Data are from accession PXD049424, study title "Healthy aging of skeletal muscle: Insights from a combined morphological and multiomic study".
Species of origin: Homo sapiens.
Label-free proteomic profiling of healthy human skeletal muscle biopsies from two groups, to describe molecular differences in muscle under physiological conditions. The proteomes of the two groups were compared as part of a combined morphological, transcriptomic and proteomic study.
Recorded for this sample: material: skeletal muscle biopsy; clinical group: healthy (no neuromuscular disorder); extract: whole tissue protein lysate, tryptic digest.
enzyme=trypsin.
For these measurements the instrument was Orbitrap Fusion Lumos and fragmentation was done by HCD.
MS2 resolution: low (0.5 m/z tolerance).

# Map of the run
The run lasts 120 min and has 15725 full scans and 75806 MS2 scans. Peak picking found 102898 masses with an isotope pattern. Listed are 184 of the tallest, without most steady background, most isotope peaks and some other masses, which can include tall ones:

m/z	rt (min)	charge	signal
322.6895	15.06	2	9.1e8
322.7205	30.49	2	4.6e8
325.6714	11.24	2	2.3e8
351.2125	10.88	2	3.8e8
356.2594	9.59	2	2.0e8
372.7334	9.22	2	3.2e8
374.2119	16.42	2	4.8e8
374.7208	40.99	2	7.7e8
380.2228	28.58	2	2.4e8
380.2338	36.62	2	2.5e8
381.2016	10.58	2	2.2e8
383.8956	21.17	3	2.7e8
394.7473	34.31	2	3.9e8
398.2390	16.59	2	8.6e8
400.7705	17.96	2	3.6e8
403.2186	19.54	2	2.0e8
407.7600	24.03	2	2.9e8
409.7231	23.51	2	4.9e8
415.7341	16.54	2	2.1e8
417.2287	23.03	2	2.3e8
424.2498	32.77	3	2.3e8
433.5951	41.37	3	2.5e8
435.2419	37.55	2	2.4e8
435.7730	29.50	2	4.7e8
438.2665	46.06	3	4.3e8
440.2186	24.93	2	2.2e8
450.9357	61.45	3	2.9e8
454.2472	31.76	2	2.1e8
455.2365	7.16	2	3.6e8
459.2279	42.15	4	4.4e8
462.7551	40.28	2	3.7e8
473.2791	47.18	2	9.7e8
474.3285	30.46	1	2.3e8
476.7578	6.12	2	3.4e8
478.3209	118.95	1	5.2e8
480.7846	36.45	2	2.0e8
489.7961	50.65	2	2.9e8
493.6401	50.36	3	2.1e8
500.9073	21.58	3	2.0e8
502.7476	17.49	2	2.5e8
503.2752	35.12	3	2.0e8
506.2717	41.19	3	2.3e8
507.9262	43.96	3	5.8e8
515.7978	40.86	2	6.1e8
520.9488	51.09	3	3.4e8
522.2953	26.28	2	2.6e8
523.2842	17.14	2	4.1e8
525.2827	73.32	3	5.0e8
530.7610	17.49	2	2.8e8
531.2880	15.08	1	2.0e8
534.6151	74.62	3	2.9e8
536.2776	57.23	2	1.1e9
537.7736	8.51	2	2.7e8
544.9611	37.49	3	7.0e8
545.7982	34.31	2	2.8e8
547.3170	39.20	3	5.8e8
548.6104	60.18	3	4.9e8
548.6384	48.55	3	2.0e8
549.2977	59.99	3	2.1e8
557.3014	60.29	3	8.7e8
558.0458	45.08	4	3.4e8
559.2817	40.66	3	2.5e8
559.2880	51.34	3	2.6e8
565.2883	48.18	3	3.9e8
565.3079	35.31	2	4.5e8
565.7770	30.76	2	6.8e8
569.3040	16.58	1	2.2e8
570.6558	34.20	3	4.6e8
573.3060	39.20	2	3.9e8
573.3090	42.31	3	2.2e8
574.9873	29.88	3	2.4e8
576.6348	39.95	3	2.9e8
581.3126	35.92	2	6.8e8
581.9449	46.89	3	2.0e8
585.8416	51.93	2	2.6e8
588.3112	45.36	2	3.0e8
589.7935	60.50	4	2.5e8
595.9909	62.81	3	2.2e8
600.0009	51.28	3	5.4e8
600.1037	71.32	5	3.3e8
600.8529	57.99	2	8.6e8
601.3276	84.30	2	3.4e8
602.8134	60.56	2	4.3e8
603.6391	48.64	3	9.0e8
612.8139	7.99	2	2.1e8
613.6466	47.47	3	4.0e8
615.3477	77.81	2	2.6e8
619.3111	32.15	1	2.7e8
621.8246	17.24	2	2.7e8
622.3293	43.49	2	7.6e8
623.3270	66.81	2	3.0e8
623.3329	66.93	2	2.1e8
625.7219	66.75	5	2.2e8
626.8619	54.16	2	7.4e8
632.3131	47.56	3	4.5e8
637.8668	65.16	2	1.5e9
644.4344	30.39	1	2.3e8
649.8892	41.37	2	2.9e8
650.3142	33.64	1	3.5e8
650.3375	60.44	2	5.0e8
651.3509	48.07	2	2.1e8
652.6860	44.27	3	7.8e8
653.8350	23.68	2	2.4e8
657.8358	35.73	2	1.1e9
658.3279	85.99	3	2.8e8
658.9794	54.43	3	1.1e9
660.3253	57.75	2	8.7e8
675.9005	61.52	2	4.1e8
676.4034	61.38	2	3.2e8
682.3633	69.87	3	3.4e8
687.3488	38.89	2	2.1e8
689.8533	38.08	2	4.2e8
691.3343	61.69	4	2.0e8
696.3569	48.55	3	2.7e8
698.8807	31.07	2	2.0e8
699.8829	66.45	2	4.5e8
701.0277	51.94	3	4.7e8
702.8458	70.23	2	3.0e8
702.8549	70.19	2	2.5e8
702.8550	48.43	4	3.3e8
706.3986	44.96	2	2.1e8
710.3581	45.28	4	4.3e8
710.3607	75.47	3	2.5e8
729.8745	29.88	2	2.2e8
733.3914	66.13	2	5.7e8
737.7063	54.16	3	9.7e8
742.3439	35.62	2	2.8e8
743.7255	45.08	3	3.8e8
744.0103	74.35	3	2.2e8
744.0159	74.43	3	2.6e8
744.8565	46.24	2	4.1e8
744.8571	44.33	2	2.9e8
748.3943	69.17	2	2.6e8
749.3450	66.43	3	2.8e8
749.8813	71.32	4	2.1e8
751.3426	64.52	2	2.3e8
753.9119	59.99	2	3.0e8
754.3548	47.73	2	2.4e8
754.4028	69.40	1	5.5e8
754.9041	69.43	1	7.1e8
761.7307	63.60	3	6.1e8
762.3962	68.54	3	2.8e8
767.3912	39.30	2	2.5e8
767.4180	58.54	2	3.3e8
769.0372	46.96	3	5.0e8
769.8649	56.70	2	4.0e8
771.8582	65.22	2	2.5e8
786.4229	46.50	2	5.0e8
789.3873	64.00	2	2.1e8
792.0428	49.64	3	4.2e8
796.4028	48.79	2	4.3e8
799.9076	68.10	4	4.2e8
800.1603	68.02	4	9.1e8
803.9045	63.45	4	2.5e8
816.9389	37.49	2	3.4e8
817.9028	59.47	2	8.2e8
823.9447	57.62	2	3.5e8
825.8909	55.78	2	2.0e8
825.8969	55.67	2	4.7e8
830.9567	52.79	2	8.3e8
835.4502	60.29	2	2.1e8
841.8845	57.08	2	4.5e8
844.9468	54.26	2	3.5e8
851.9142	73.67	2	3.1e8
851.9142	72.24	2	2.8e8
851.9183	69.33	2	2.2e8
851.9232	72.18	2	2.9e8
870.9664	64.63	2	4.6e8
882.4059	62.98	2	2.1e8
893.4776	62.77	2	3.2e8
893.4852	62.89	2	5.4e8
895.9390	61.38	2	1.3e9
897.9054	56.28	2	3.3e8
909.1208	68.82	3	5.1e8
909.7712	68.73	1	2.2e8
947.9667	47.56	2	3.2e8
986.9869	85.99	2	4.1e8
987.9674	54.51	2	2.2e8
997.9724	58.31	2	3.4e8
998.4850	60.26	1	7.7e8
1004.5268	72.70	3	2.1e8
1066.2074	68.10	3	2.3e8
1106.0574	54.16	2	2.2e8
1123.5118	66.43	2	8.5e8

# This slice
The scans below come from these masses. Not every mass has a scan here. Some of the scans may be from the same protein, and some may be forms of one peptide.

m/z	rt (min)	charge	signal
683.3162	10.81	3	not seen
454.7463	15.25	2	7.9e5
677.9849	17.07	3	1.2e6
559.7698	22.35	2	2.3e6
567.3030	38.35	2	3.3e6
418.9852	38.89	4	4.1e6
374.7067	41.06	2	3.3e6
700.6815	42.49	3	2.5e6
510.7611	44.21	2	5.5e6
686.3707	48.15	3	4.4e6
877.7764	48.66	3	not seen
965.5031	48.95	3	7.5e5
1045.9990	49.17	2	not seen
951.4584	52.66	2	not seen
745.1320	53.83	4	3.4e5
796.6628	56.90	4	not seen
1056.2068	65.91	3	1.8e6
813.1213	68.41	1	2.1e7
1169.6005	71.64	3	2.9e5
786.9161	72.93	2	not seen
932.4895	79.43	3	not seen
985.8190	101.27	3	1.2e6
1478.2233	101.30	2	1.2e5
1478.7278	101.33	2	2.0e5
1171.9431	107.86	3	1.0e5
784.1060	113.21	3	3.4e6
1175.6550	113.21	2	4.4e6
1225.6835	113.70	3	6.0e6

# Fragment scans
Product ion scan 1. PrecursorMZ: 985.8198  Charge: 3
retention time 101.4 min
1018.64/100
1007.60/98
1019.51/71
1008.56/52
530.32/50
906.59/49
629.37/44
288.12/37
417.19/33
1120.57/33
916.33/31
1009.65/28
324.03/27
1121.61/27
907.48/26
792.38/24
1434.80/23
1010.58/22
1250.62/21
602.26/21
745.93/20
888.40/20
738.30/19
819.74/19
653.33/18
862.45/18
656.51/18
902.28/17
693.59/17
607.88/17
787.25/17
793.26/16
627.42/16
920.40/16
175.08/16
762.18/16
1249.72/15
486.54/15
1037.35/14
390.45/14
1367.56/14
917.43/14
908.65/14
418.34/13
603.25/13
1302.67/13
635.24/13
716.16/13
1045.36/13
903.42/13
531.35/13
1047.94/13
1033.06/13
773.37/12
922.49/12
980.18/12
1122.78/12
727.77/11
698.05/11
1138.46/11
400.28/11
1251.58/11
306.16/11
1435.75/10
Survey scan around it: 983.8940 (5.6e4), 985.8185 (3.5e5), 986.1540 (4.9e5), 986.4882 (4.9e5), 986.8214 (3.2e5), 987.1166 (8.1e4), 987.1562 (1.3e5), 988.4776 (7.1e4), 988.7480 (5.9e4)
Ion assignments: y1+ 175.08, y2+ 288.12, y3-NH3+ 400.28, y3+ 417.19, y4+ 530.32, y4+ isotope 531.35, y5+ 629.37, b7-H2O+ 773.37, y6+ 792.38, y7-H2O+ 888.40, y7+ 906.59, y7+ isotope 907.48, b8+ 920.40, precursor-H2O+++ 980.18, y8+ 1007.60, y8+ isotope 1008.56, y18++ 1018.64, y9+ 1120.57, y9+ isotope 1121.61, y10+ 1249.72, y11-H2O+ 1302.67, y13+ 1434.80, y13+ isotope 1435.75
Best match: FGVSLTWEPPEYDGGAEITNYVIELR 0.90
Source protein: Titin (TTN, Q8WZ42)

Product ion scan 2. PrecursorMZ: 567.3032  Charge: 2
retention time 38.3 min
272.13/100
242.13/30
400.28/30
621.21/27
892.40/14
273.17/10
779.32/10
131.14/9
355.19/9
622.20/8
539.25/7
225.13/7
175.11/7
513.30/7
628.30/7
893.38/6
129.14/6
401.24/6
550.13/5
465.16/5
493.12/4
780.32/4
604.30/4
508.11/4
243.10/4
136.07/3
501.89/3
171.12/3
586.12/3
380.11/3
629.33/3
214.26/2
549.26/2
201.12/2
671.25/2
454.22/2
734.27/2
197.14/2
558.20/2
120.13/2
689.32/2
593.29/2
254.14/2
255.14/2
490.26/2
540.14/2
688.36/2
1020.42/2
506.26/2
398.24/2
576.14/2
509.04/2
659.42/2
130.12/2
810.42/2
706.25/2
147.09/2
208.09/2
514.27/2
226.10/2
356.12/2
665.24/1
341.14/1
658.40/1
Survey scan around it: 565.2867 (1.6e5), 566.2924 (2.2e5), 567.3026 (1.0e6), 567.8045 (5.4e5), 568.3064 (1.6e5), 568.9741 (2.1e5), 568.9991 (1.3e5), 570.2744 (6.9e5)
Ion assignments: y1+ 175.11, b2-NH3+ 225.13, b2+ 242.13, y2+ 272.13, b3+ 355.19, b3+ isotope 356.12, y3+ 400.28, y3+ isotope 401.24, y4+ 513.30, y4+ isotope 514.27, b5-NH3+ 604.30, b5+ 621.21, b5+ isotope 622.20, y5+ 628.30, y5+ isotope 629.33, b6+ 734.27, y6+ 779.32, y6+ isotope 780.32, y7+ 892.40, y7+ isotope 893.38
Best match: LQIC[+47.9847]DIKPR 0.90
Source protein: Titin (TTN, Q8WZ42)

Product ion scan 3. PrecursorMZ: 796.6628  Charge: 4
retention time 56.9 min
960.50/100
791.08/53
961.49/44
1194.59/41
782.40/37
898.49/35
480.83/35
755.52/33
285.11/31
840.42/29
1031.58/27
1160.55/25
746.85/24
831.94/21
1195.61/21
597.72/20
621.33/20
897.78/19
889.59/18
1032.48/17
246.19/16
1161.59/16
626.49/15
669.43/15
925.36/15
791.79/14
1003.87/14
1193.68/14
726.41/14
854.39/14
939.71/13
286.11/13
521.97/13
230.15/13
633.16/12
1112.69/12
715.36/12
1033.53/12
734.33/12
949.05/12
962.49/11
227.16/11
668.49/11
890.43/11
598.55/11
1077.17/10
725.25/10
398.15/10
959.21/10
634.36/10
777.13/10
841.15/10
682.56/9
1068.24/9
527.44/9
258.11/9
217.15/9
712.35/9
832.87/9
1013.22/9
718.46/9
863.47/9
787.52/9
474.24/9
Ion assignments: y2+ 246.19, b6++ 285.11, y4+ 474.24, y8++ 480.83, y5+ 621.33, y6+ 734.33, b14++ 755.52, b15++ 791.08, b16++ 840.42, y7+ 863.47, y8+ 960.50, y8+ isotope 961.49, y9+ 1031.58, y9+ isotope 1032.48, b20++ 1077.17, b21++ 1112.69, y10+ 1160.55, y10+ isotope 1161.59
Best match: QGASKPSRPTEEIQAVDTQEAPEIFLDVK 0.99
Source protein: Titin (TTN, Q8WZ42)

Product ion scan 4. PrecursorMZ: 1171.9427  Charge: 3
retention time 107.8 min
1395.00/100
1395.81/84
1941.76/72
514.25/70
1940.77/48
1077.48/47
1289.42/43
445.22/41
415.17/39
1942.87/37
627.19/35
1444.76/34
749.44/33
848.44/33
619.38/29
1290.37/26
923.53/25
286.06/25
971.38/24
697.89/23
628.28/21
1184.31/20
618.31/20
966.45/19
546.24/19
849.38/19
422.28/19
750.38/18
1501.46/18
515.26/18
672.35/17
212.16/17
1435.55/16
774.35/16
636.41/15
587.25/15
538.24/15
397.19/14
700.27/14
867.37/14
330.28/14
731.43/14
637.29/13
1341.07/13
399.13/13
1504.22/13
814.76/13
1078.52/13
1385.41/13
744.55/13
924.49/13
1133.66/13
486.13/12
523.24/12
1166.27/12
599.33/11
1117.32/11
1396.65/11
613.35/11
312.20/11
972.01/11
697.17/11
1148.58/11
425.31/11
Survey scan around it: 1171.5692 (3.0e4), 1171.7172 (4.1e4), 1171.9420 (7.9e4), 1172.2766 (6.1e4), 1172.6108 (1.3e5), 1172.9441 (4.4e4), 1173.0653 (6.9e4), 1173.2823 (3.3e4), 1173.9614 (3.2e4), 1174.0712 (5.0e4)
Ion assignments: b3+ 286.06, b4-H2O+ 397.19, b4+ 415.17, a5+ 486.13, b5+ 514.25, b5+ isotope 515.26, a6+ 599.33, b6+ 627.19, y8-H2O+ 966.45, y17++ 971.38, y19++ 1077.48, y20++ or y31+++ 1133.66, y21++ 1184.31, y23++ 1289.42, y25++ 1395.00, y12+ 1435.55, y17+ 1940.77
Best match: DGLEVIVPNPITILVPSTGYPRPTATWC[+57.0215]FGDK 0.90
Source protein: Titin (TTN, Q8WZ42)

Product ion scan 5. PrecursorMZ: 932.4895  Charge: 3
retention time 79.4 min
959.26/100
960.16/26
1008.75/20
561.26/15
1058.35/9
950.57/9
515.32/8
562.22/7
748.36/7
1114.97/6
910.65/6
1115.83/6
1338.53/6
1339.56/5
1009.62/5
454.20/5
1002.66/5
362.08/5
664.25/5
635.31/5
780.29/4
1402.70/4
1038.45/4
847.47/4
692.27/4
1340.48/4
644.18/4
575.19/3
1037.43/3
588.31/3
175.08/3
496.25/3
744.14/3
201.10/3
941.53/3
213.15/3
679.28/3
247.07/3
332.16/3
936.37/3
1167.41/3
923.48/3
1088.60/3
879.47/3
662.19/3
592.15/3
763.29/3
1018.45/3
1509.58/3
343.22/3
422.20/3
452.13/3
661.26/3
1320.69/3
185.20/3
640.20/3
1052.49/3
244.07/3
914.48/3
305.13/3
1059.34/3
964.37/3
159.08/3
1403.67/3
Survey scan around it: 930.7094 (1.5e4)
Ion assignments: y1+ 175.08, b4+ 454.20, y4+ 515.32, b6-NH3+ 664.25, b7-NH3+ 763.29, b7+ 780.29, b8+ 879.47, y15++ 910.65, y8-H2O+ 923.48, y8+ 941.53, y16++ 959.26, y17++ 1008.75, y18++ 1058.35
Best match: TSC[+47.9847]NLNVVPPHVEFLRPLTDLQVR 0.35
Source protein: Titin (TTN, Q8WZ42), if the peptide is right

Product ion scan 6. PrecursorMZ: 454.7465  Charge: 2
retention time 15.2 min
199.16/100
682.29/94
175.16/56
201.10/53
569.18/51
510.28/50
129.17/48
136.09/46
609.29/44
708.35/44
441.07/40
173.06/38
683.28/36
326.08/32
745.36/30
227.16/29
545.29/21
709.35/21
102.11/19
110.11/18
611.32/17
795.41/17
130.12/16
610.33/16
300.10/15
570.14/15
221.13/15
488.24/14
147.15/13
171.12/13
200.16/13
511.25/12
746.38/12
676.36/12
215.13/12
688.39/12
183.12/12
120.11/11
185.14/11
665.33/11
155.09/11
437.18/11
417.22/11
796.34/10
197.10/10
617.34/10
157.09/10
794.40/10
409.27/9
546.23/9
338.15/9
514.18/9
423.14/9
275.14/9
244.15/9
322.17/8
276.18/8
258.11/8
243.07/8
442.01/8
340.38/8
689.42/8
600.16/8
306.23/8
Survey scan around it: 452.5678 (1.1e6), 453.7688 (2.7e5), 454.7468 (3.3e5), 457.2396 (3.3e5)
Ion assignments: y1-H2O+ 157.09, y1+ 175.16, a2+ 199.16, b2+ 227.16, b3-H2O+ 322.17, y2+ 326.08, b3+ 340.38, y3-H2O+ 423.14, y3+ 441.07, y3+ isotope 442.01, y4+ 569.18, y4+ isotope 570.14, y5+ 682.29, y5+ isotope 683.28, y6+ 795.41, y6+ isotope 796.34
Best match: LIIKDC[+47.9847]R 0.90
Source protein: Titin (TTN, Q8WZ42) (or a close relative)

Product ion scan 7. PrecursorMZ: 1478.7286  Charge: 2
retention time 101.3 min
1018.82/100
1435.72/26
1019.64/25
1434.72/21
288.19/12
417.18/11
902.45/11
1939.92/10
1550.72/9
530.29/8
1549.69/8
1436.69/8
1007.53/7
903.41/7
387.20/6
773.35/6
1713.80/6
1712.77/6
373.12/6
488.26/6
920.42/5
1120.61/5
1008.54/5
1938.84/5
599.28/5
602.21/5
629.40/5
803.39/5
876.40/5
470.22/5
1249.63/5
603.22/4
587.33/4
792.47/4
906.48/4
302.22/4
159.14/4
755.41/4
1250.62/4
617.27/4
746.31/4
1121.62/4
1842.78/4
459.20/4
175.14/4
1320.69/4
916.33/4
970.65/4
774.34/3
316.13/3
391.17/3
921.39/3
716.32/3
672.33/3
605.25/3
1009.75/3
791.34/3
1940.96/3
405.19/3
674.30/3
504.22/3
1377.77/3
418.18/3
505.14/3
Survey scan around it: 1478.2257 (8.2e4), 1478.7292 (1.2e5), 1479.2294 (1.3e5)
Ion assignments: imm W 159.14, y1+ 175.14, y2+ 288.19, b4-H2O+ 373.12, b4+ 391.17, y3+ 417.18, y3+ isotope 418.18, b5+ 504.22, y4+ 530.29, b6-H2O+ 587.33, b6+ 605.25, y5+ 629.40, b7-H2O+ 773.35, b7+ 791.34, y6+ 792.47, b8-H2O+ 902.45, y7+ 906.48, b8+ 920.42, y8+ 1007.53, y8+ isotope 1008.54, y18++ 1018.82, y9+ 1120.61, y9+ isotope 1121.62, y10+ 1249.63, y10+ isotope 1250.62, y11+ 1320.69, y12+ 1377.77, y13+ 1434.72, y14+ 1549.69, a14+ 1550.72, y15+ 1712.77, y15+ isotope 1713.80, y17+ 1938.84
Best match: FGVSLTWEPPEYDGGAEITNYVIELR picked at isotope +1 0.99
Source protein: Titin (TTN, Q8WZ42)

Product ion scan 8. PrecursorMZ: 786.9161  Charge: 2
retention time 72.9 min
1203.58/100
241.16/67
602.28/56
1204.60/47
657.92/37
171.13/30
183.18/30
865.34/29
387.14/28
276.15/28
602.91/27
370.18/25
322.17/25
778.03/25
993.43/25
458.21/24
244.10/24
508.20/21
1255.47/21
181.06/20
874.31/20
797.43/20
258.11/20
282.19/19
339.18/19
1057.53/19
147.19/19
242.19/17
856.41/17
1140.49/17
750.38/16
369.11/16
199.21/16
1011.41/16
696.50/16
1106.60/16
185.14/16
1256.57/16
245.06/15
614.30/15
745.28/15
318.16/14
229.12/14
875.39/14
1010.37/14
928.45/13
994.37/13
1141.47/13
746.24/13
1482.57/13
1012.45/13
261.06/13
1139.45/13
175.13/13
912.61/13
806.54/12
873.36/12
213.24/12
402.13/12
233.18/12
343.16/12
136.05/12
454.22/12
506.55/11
Ion assignments: y1+ 147.19, a2+ 213.24, b2+ 241.16, y2-H2O+ 258.11, y2+ 276.15, b3+ 370.18, y4+ 508.20, y10++ 602.28, y11-H2O++ 657.92, y6+ 750.38, precursor-H2O++ 778.03, y7+ 865.34, y8+ 993.43, y8+ isotope 994.37, y9+ 1106.60, y10+ 1203.58, y10+ isotope 1204.60
Best match: [+27.9949]-IVEPLKDIETMEK 0.85
Source protein: Titin (TTN, Q8WZ42)

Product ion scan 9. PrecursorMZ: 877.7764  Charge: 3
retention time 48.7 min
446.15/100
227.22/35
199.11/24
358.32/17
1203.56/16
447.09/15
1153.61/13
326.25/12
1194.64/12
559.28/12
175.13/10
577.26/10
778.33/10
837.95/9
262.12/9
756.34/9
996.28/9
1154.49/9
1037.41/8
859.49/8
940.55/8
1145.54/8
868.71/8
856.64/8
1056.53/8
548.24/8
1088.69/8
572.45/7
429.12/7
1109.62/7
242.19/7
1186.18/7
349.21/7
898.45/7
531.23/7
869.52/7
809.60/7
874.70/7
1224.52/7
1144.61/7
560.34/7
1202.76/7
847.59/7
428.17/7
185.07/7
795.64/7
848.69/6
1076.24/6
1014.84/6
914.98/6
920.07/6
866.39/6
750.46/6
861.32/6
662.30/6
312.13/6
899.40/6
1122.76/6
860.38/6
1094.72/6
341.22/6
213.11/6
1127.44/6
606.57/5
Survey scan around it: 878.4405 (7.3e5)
Ion assignments: y1+ 175.13, a2+ 199.11, b2+ 227.22, y2+ 262.12, b3+ 326.25, y3+ 349.21, y6++ 358.32, y4-H2O+ 428.17, y4+ 446.15, y4+ isotope 447.09, y5+ 559.28, y7+ 866.39, y16++ 940.55, b18++ 1037.41, y20++ 1153.61, y21++ 1203.56
Best match: ILVIQNAHLEDAGNYNC[+47.9847]RLPSSR 0.75
Source protein: Titin (TTN, Q8WZ42), if the peptide is right

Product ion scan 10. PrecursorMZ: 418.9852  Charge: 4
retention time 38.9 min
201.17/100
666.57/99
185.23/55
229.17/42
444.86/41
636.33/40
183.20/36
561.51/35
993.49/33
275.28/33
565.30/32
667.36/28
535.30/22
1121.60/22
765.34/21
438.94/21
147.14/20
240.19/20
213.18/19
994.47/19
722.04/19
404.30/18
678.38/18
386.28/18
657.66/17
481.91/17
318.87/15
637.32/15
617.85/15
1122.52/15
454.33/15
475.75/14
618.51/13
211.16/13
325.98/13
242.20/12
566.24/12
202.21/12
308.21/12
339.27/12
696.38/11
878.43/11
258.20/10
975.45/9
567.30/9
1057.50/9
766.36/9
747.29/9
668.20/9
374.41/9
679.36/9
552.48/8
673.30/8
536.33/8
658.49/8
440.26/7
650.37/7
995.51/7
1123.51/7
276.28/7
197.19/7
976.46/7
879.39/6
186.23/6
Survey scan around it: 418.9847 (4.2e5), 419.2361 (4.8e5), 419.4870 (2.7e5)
Ion assignments: y1+ 147.14, a2+ 185.23, b2+ 213.18, y2-NH3+ 258.20, y2+ 275.28, y5++ 318.87, y3-H2O+ 386.28, y3+ 404.30, y11+++ 444.86, y4+ 535.30, y4+ isotope 536.33, b5+ or y9-H2O++ 552.48, y9++ 561.51, y10++ 617.85, y5+ 636.33, y5+ isotope 637.32, y11++ 666.57, y12-H2O++ 722.04, y6+ 765.34, y6+ isotope 766.36, y7+ 878.43, y7+ isotope 879.39, y8-H2O+ 975.45, y8+ 993.49, y8+ isotope 994.47, y9+ 1121.60, y9+ isotope 1122.52
Best match: IVEPLKDIETMEKK 0.99
Source protein: Titin (TTN, Q8WZ42)

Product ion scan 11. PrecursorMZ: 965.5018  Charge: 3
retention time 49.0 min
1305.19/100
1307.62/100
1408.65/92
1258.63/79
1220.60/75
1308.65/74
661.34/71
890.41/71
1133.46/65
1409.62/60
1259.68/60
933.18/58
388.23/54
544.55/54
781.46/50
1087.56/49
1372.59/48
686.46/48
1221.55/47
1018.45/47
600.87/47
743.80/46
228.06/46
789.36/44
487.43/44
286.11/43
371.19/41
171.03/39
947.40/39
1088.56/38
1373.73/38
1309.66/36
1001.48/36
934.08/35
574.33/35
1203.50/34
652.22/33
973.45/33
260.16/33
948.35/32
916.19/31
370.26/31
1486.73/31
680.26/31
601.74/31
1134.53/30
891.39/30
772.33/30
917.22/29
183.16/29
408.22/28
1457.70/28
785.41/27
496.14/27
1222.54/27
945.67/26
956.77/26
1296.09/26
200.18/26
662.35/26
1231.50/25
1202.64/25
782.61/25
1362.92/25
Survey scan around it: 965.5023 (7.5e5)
Ion assignments: b2+ 171.03, y2+ 260.16, b3+ 286.11, y3+ 388.23, y4+ 487.43, b5+ 496.14, y5+ 574.33, y6+ 661.34, y6+ isotope 662.35, b14++ 743.80, y7-NH3+ 772.33, b7+ 781.46, b7+ isotope 782.61, b15-NH3++ or b15-H2O++ 785.41, y7+ 789.36, y8+ 890.41, y8+ isotope 891.39, y9+ 1018.45, y10+ 1133.46, y10+ isotope 1134.53, y11-H2O+ 1202.64, y11+ 1220.60, y11+ isotope 1221.55, b12+ 1258.63, b12+ isotope 1259.68, y24-NH3++ or y24-H2O++ 1296.09, y12+ 1307.62, y12+ isotope 1308.65, b13+ 1372.59, b13+ isotope 1373.73, y13+ 1408.65, y13+ isotope 1409.62
Best match: VADPIERPSPPVNLTSSDQTQSSVQLK picked at isotope +1 0.70; alternatively VADPIERPSPPVN[+0.9840]LTSSDQTQSSVQLK 0.15
Source protein: Titin (TTN, Q8WZ42)

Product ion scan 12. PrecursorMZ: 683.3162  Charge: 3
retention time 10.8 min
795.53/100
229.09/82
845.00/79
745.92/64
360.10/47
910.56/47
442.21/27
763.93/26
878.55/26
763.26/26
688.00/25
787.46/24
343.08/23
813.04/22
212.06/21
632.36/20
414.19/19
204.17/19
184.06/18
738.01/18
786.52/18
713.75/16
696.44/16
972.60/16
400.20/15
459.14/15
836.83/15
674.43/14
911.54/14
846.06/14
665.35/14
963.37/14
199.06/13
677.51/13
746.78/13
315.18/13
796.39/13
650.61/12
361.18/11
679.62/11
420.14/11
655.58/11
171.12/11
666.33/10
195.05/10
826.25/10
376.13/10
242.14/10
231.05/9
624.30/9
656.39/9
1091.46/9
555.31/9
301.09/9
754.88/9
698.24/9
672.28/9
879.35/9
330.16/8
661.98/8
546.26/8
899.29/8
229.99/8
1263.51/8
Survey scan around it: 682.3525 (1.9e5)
Ion assignments: y2+ 204.17, b2-NH3+ 212.06, b2+ 229.09, y3-H2O+ 315.18, b3-NH3+ 343.08, b3+ 360.10, b3+ isotope 361.18, y4+ 420.14, b4-NH3+ 442.21, b4+ 459.14, y9++ 546.26, y11++ 632.36, precursor-H2O+++ 677.51, y12++ 696.44, y6+ 698.24, y13++ 745.92, y14++ 795.53, y7+ 826.25, y15++ 845.00, y16++ 910.56, y8+ 963.37, y9+ 1091.46, y11+ 1263.51
Best match: NNMVVVQGDKHQM[+15.9949]MSEGK 0.50; alternatively NNMVVVQGDKHQMM[+15.9949]SEGK 0.45
The doubt is over which residue is modified.
Source protein: Titin (TTN, Q8WZ42)

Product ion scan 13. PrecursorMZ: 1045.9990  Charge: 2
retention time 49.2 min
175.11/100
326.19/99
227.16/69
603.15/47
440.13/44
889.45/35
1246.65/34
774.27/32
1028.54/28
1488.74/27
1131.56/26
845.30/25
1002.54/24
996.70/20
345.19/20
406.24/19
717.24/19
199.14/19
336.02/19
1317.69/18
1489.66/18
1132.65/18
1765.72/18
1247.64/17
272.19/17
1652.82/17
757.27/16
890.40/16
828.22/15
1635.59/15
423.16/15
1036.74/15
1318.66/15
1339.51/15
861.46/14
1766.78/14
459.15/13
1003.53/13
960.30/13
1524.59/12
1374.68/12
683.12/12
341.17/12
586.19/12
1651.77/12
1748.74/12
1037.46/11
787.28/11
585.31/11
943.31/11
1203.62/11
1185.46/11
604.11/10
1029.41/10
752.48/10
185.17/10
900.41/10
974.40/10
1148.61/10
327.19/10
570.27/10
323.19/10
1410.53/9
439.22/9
Ion assignments: y1+ 175.11, a2+ 199.14, b2+ 227.16, b3+ 326.19, y3-NH3+ 423.16, b4+ 439.22, y3+ 440.13, y4-NH3+ 586.19, y4+ 603.15, y4+ isotope 604.11, y5+ 717.24, b7+ 752.48, y6-NH3+ 757.27, y6+ 774.27, y7-NH3+ 828.22, y7+ 845.30, a8+ 861.46, b8+ 889.45, b8+ isotope 890.40, y8-NH3+ 943.31, y8+ 960.30, b9+ 1002.54, b9+ isotope 1003.53, b10+ 1131.56, b10+ isotope 1132.65, y10-NH3+ 1185.46, b11+ 1246.65, b11+ isotope 1247.64, b12+ 1317.69, b12+ isotope 1318.66, y11+ 1339.51, b13+ 1374.68, y12+ 1410.53, b14+ 1488.74, b14+ isotope 1489.66, y13+ 1524.59, y14-NH3+ 1635.59, b15+ 1651.77, y15-NH3+ or b16-NH3+ 1748.74, y15+ 1765.72, y15+ isotope 1766.78
Best match: ILVIQNAHLEDAGNYNC[+47.9847]R 0.75
Source protein: Titin (TTN, Q8WZ42), if the peptide is right

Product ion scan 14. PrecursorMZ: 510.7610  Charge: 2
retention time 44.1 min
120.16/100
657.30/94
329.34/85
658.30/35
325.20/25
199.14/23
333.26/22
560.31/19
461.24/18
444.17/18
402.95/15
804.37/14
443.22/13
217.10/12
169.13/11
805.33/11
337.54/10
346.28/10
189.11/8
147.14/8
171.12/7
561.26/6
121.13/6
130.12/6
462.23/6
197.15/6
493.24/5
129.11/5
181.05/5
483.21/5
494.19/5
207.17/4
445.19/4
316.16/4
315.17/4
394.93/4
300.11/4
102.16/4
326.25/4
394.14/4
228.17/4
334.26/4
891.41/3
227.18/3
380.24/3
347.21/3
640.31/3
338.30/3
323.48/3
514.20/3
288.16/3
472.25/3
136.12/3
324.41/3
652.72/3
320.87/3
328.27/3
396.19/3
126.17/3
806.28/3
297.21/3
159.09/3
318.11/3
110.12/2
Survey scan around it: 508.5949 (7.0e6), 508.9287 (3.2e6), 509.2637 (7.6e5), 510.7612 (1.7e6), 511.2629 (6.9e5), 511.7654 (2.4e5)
Ion assignments: a1+ 102.16, imm F 120.16, y1-H2O+ 129.11, y1-NH3+ 130.12, y1+ 147.14, imm W 159.09, a2+ 189.11, b2-H2O+ 199.14, b2+ 217.10, y2-H2O+ 315.17, y2-NH3+ 316.16, y5++ 329.34, y2+ 333.26, b3-H2O+ 346.28, y6++ 402.95, b4-H2O+ or y3-H2O+ 443.22, y3-NH3+ or b4-NH3+ 444.17, y3+ or b4+ 461.24, y4+ or b5+ 560.31, y5+ 657.30, y5+ isotope 658.30, y6+ 804.37, y7+ 891.41
Best match: ESFPVQWK 0.99
Source protein: Titin (TTN, Q8WZ42)

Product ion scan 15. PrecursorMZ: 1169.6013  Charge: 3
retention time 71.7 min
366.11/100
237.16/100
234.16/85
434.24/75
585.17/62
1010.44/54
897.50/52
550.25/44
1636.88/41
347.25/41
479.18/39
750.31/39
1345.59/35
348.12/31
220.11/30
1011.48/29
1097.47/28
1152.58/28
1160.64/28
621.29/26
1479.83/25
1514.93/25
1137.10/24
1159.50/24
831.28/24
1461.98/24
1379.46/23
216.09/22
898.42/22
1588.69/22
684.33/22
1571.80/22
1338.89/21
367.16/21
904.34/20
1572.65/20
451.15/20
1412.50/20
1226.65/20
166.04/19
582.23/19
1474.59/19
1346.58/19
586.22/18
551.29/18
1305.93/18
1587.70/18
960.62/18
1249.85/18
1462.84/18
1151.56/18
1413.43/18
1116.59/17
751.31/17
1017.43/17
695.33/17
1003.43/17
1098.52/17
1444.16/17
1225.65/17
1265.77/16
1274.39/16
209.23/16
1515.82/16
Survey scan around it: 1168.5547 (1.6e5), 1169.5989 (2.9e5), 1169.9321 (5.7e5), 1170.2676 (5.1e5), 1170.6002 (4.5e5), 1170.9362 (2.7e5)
Ion assignments: y2-H2O+ 216.09, y2+ 234.16, b2+ 237.16, y3+ 347.25, b3+ 366.11, b3+ isotope 367.16, y4+ 434.24, b4+ 479.18, b5+ 550.25, b5+ isotope 551.29, y5+ 585.17, y5+ isotope 586.22, b6+ 621.29, y6+ 684.33, b7+ 750.31, b7+ isotope 751.31, y7+ 831.28, b8+ 897.50, b8+ isotope 898.42, b16++ 904.34, b17++ 960.62, b9+ or y27+++ 1010.44, b18++ 1017.43, b10+ 1097.47, b10+ isotope 1098.52, y10+ 1159.50, b11+ 1225.65, b23++ 1274.39, y23++ 1305.93, b24++ 1338.89, y12+ 1345.59, y12+ isotope 1346.58, y24++ 1379.46, b25++ 1412.50, y25++ 1444.16, b26++ 1461.98, y13+ 1474.59, y27++ 1514.93, y28++ or b28-H2O++ 1571.80, y14+ 1587.70, y14+ isotope 1588.69
Best match: VHELAAEFISKPQNLEILEGEKAEFVC[+47.9847]SISK 0.90
Source protein: Titin (TTN, Q8WZ42)

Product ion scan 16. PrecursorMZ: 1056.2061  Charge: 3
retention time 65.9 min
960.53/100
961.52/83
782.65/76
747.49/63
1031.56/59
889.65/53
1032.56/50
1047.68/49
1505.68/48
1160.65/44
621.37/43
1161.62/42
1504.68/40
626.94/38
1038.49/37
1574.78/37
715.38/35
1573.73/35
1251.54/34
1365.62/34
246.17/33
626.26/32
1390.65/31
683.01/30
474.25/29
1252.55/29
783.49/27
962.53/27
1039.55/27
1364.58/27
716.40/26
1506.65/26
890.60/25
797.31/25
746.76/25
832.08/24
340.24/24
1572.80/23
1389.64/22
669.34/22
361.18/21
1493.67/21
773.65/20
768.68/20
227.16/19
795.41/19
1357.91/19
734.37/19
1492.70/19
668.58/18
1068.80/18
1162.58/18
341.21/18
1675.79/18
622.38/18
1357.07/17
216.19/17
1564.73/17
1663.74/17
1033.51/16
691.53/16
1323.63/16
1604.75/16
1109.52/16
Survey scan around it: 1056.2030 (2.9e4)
Relative to scan 3, this peptide measures about 17.03 Da lighter. Shared peaks include that scan's y2+, y4+, y5+, y6+, y8+, y9+ and y10+. Shifted by that mass, divided by the ion's charge: scan 3's b14++ to 746.76, b15++ to 782.65, b16++ to 832.08, b20++ to 1068.80.
Ion assignments: y2+ 246.17, y3+ 361.18, y4+ 474.25, y5+ 621.37, y5+ isotope 622.38, b12++ 626.26, b13++ 683.01, y6+ 734.37, b14++ 746.76, b22+++ 768.68, b15++ 782.65, b8+ 795.41, b16++ 832.08, b17++ 889.65, y8+ 960.53, y9+ 1031.56, b20++ 1068.80, y10+ 1160.65, b12+ 1251.54, b12+ isotope 1252.55, y24++ 1357.07, b13+ 1364.58, y12+ 1389.64, b14+ 1492.70, b14+ isotope 1493.67, y13+ 1504.68
Best match: [-17.0265]-QGASKPSRPTEEIQAVDTQEAPEIFLDVK 0.99
Source protein: Titin (TTN, Q8WZ42)

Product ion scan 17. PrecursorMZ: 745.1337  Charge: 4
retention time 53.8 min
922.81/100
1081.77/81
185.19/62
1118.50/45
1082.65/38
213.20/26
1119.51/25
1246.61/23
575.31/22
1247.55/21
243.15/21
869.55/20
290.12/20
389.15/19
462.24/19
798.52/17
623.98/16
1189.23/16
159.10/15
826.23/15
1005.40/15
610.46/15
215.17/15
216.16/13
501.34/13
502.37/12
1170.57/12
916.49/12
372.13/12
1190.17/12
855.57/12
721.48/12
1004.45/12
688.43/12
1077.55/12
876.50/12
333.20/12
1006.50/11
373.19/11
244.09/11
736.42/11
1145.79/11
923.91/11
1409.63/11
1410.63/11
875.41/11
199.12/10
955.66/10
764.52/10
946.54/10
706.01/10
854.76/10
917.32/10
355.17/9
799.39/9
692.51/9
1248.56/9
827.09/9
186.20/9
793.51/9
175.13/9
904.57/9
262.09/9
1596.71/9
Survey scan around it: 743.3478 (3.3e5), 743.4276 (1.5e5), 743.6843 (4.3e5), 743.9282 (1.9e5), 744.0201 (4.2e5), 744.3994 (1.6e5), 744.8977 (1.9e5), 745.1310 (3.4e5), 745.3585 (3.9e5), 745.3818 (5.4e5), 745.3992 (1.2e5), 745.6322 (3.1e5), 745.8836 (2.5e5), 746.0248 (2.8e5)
Ion assignments: imm W 159.10, y1+ 175.13, a2+ 185.19, b2+ 213.20, y3+ 333.20, b3-H2O+ 355.17, y4+ 462.24, y5+ 575.31, y11++ 623.98, y6+ 688.43, y13++ 798.52, y22+++ 826.23, y15++ 904.57, y24+++ 922.81, y8+ 946.54, y25+++ 955.66, y17++ 1004.45, y19++ 1081.77, y10+ 1118.50, y10+ isotope 1119.51, y20++ or b20++ 1145.79, b11+ 1170.57, y21++ 1189.23, y11+ 1246.61, y11+ isotope 1247.55, y12+ 1409.63, y12+ isotope 1410.63
Best match: LVC[+57.0215]EVSKPGAEVIWYKGDEEIIETGR 0.99
Source protein: Titin (TTN, Q8WZ42)

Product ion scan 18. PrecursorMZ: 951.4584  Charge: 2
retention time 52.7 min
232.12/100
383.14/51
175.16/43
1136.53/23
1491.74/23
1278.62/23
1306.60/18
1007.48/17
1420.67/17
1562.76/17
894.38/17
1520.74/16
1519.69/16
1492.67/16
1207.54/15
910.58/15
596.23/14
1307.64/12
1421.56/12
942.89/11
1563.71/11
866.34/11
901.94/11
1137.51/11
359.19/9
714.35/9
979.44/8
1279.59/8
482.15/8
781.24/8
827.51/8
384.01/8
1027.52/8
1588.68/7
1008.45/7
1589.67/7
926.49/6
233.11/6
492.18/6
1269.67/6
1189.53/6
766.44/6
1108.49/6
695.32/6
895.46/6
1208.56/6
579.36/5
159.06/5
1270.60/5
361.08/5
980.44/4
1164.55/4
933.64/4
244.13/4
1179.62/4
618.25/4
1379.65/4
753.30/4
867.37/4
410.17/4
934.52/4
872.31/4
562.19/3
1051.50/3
Ion assignments: y1+ 175.16, y2+ 232.12, b2+ 244.13, b3+ 359.19, y3+ 383.14, y3+ isotope 384.01, y4+ 482.15, y5+ 596.23, b6+ 618.25, y6+ 695.32, a7+ 753.30, y7+ 766.44, b7+ 781.24, b8+ 894.38, a9+ 979.44, b9+ 1007.48, a10+ 1108.49, b10+ 1136.53, b10+ isotope 1137.51, a11+ 1179.62, b11-H2O+ 1189.53, b11+ 1207.54, b11+ isotope 1208.56, a12+ 1278.62, b12+ 1306.60, b12+ isotope 1307.64, b13+ 1420.67, b13+ isotope 1421.56, a14+ 1491.74, b14+ 1519.69, b14+ isotope 1520.74
Best match: RSDTGTYIIEAVNVC[+47.9847]GR 0.90
Source protein: Titin (TTN, Q8WZ42)

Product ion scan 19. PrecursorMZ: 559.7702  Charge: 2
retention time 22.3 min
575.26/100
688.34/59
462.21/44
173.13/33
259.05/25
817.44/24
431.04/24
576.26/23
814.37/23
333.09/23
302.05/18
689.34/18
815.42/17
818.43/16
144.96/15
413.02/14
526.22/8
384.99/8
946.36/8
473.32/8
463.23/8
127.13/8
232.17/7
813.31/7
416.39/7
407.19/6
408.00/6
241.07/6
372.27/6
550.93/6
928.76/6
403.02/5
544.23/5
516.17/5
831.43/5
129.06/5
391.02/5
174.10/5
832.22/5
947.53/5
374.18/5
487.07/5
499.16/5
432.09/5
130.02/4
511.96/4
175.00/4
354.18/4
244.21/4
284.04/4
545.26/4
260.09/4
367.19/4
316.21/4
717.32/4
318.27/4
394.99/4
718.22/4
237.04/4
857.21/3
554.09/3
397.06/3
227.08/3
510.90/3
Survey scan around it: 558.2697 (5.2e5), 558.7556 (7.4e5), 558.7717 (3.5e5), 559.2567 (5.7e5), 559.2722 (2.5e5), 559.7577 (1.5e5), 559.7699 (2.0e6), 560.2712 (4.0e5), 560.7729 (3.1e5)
Compared with scan 17, the neutral mass is about 1858.98 Da lighter. The peaks in common include scan 17's y3+, y4+, y5+, y6+ and y8+.
Ion assignments: a2+ 144.96, b2+ 173.13, y2+ 232.17, b3-H2O+ 284.04, b3+ 302.05, y3-NH3+ 316.21, y3+ 333.09, a4+ 403.02, b4-H2O+ 413.02, b4+ 431.04, b4+ isotope 432.09, y4+ 462.21, y4+ isotope 463.23, a5+ 516.17, b5-H2O+ 526.22, b5+ 544.23, y5+ 575.26, y5+ isotope 576.26, y6+ 688.34, y6+ isotope 689.34, y7+ 817.44, y7+ isotope 818.43, y8+ 946.36, y8+ isotope 947.53
Best match: GDEEIIETGR 0.99
Source protein: Titin (TTN, Q8WZ42)

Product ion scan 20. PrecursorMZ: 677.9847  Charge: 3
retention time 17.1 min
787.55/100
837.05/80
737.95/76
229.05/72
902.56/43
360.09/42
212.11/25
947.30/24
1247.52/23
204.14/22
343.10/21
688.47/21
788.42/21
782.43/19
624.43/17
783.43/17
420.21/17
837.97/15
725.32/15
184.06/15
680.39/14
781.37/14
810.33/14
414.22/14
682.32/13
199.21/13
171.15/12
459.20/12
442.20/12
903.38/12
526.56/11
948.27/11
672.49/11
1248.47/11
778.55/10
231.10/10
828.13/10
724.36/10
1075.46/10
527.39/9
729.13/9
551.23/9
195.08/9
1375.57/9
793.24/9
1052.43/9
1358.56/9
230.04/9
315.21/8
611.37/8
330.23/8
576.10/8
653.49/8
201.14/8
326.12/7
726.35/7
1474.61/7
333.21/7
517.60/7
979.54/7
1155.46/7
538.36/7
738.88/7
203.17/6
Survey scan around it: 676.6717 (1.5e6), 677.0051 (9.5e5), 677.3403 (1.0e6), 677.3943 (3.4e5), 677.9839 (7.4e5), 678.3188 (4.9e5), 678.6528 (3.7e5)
Ion assignments: a2+ 201.14, y2+ 204.14, b2-NH3+ 212.11, b2+ 229.05, y3-H2O+ 315.21, y3+ 333.21, b3-NH3+ 343.10, b3+ 360.09, y4+ 420.21, b4-NH3+ 442.20, b4+ 459.20, y5+ 551.23, y11++ 624.43, y6+ 682.32, y12++ 688.47, y13++ 737.95, y14-H2O++ 778.55, y14++ 787.55, y7-NH3+ 793.24, y7+ 810.33, y15++ 837.05, y16++ 902.56, y8+ 947.30, y8+ isotope 948.27, y9+ 1075.46, y11+ 1247.52, y11+ isotope 1248.47, y12-NH3+ 1358.56, y12+ 1375.57, y13+ 1474.61
Best match: NNMVVVQGDKHQMMSEGK 0.99
Source protein: Titin (TTN, Q8WZ42)

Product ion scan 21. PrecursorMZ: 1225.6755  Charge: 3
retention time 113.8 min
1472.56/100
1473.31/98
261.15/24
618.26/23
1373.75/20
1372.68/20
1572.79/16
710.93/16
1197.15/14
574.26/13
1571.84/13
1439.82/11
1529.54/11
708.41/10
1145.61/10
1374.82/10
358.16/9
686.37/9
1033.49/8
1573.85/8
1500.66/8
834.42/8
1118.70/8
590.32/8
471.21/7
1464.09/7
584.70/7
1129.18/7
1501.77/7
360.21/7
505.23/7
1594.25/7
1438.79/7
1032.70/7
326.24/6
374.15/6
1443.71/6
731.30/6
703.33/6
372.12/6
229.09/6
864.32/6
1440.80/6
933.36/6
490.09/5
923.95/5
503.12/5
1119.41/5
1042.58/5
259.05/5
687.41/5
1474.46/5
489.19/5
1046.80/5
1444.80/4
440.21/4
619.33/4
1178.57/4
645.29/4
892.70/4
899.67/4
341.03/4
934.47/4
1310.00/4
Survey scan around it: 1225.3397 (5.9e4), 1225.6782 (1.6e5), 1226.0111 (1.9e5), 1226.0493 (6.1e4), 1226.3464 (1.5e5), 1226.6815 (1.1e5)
Ion assignments: y2+ or b2+ 261.15, b3+ 360.21, y3+ 374.15, b4-H2O+ 471.21, b4+ 489.19, y4+ 503.12, y5+ 574.26, a5+ 590.32, b5+ 618.26, b5+ isotope 619.33, a6+ 703.33, b12-H2O++ 710.93, b6+ 731.30, y7+ 834.42, y8+ 933.36, y8+ isotope 934.47, y9+ 1032.70, b18-H2O++ 1042.58, y21++ 1118.70, y13+ 1372.68, b12+ 1438.79, y14+ 1443.71, y14+ isotope 1444.80, y27++ 1472.56, y15+ 1572.79, y15+ isotope 1573.85
Best match: LFVEEIPVEIIRPPQDILEAPGADVVFLAELNK picked at isotope +1 0.55; alternatively LFVEEIPVEIIRPPQ[+0.9840]DILEAPGADVVFLAELNK 0.30
Source protein: Titin (TTN, Q8WZ42)

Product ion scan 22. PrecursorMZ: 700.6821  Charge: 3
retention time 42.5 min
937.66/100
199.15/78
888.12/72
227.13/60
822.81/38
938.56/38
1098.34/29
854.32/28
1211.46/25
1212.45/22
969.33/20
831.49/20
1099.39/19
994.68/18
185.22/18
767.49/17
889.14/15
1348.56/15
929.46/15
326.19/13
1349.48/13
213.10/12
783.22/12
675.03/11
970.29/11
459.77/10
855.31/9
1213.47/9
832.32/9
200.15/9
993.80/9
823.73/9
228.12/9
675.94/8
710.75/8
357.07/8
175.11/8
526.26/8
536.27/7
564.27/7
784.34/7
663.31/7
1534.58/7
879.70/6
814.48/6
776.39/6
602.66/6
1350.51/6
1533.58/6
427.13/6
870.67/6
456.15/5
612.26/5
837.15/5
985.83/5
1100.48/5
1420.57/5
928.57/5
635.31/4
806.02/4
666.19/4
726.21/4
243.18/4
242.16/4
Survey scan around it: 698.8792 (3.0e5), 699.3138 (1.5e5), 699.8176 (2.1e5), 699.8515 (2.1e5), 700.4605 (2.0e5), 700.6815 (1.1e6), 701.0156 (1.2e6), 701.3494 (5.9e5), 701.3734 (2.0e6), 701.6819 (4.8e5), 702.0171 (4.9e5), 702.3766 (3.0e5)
Ion assignments: y1+ 175.11, a2+ 199.15, b2+ 227.13, b3+ 326.19, y4+ 612.26, y11++ 675.03, y12++ 710.75, y5+ 726.21, y13++ 767.49, y6+ 783.22, y6+ isotope 784.34, y14-H2O++ or y14-NH3++ 822.81, y14++ 831.49, y7+ 854.32, y7+ isotope 855.31, y15++ 888.12, y16-H2O++ 928.57, y16++ 937.66, y8+ 969.33, y8+ isotope 970.29, y17++ 993.80, y9+ 1098.34, y9+ isotope 1099.39, y10+ 1211.46, y10+ isotope 1212.45, y11+ 1348.56, y11+ isotope 1349.48, y13+ 1533.58, y13+ isotope 1534.58
Best match: ILVIQNAHLEDAGNYNC[+57.0215]R 0.99
Source protein: Titin (TTN, Q8WZ42)

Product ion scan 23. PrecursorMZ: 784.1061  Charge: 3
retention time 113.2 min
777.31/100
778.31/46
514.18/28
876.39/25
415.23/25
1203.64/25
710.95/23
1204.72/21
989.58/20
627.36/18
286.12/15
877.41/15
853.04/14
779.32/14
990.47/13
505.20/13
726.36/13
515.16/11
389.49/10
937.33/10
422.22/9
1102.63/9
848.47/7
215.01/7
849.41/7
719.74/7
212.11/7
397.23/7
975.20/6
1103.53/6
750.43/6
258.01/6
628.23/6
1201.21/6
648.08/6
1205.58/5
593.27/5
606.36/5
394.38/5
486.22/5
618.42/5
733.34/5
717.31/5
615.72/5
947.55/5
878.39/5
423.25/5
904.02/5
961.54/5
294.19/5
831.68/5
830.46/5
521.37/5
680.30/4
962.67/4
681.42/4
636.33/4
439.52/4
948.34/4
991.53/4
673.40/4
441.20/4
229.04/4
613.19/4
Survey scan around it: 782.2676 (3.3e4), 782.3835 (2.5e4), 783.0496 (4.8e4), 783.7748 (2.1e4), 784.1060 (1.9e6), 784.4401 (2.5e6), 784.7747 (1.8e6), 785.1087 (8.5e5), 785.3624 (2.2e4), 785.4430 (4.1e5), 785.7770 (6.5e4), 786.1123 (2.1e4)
Relative to scan 4, the neutral mass is about 1163.51 Da lighter. Recurring here: scan 4's b3+, b4+, b5+ and b6+. Shifted by that mass, divided by the ion's charge: scan 4's y17+ to 777.31 (y7+ here), y17++ to 389.49 (y7++ here).
Ion assignments: b3+ 286.12, y7++ 389.49, b4-H2O+ 397.23, b4+ 415.23, b5+ 514.18, b5+ isotope 515.16, y5+ 593.27, b6+ 627.36, b6+ isotope 628.23, y6+ 680.30, b7+ 726.36, y7+ 777.31, y7+ isotope 778.31, y8+ 876.39, y8+ isotope 877.41, b9+ 937.33, y9+ 989.58, y9+ isotope 990.47, y10+ 1102.63, y10+ isotope 1103.53, y11+ 1203.64, y11+ isotope 1204.72
Best match: DGLEVIVPNPITILVPSTGYPR 0.99
Source protein: Titin (TTN, Q8WZ42)

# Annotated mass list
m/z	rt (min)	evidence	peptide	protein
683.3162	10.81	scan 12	NNMVVVQGDKHQM[+15.9949]MSEGK (site uncertain)	TTN
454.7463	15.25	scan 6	LIIKDC[+47.9847]R	TTN (or a close relative)
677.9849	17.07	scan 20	NNMVVVQGDKHQMMSEGK	TTN
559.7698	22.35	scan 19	GDEEIIETGR	TTN
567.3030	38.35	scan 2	LQIC[+47.9847]DIKPR	TTN
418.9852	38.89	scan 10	IVEPLKDIETMEKK	TTN
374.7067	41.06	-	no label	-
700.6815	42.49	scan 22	ILVIQNAHLEDAGNYNC[+57.0215]R	TTN
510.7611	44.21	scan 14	ESFPVQWK	TTN
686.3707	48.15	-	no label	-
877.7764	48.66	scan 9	ILVIQNAHLEDAGNYNC[+47.9847]RLPSSR (uncertain)	TTN, if the peptide is right
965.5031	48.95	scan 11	VADPIERPSPPVNLTSSDQTQSSVQLK picked at isotope +1 (modification uncertain)	TTN
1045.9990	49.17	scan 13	ILVIQNAHLEDAGNYNC[+47.9847]R (uncertain)	TTN, if the peptide is right
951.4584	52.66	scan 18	RSDTGTYIIEAVNVC[+47.9847]GR	TTN
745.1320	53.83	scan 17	LVC[+57.0215]EVSKPGAEVIWYKGDEEIIETGR	TTN
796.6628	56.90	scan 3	QGASKPSRPTEEIQAVDTQEAPEIFLDVK	TTN
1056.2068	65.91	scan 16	[-17.0265]-QGASKPSRPTEEIQAVDTQEAPEIFLDVK	TTN
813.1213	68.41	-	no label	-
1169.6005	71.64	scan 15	VHELAAEFISKPQNLEILEGEKAEFVC[+47.9847]SISK	TTN
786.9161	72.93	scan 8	[+27.9949]-IVEPLKDIETMEK	TTN
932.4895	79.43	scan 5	TSC[+47.9847]NLNVVPPHVEFLRPLTDLQVR (only a guess)	TTN, if the peptide is right
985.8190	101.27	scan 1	FGVSLTWEPPEYDGGAEITNYVIELR	TTN
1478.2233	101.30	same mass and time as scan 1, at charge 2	FGVSLTWEPPEYDGGAEITNYVIELR	TTN
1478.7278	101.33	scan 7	FGVSLTWEPPEYDGGAEITNYVIELR picked at isotope +1	TTN
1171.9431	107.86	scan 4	DGLEVIVPNPITILVPSTGYPRPTATWC[+57.0215]FGDK	TTN
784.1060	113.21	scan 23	DGLEVIVPNPITILVPSTGYPR	TTN
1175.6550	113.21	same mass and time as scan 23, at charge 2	DGLEVIVPNPITILVPSTGYPR	TTN
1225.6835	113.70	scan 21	LFVEEIPVEIIRPPQDILEAPGADVVFLAELNK picked at isotope +1 (modification uncertain)	TTN

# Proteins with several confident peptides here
- Scans 1, 2, 3, 4, 6, 7, 8, 10, 11, 12, 14, 15, 16, 17, 18, 19, 20, 21, 22 and 23: 17 peptides of Titin (TTN, Q8WZ42). These scans cover residues 13409-13434, 13445-13462, 13474-13512, 13663-13676, 13806-13812, 13832-13864, 13874-13891, 13895-13903, 14132-14157, 14212-14238, 14329-14360, 14594-14622 and 14682-14698 of its 34350 residues. 1 of the peptides could also come from a close relative. Scans 5, 9 and 13 may belong here too.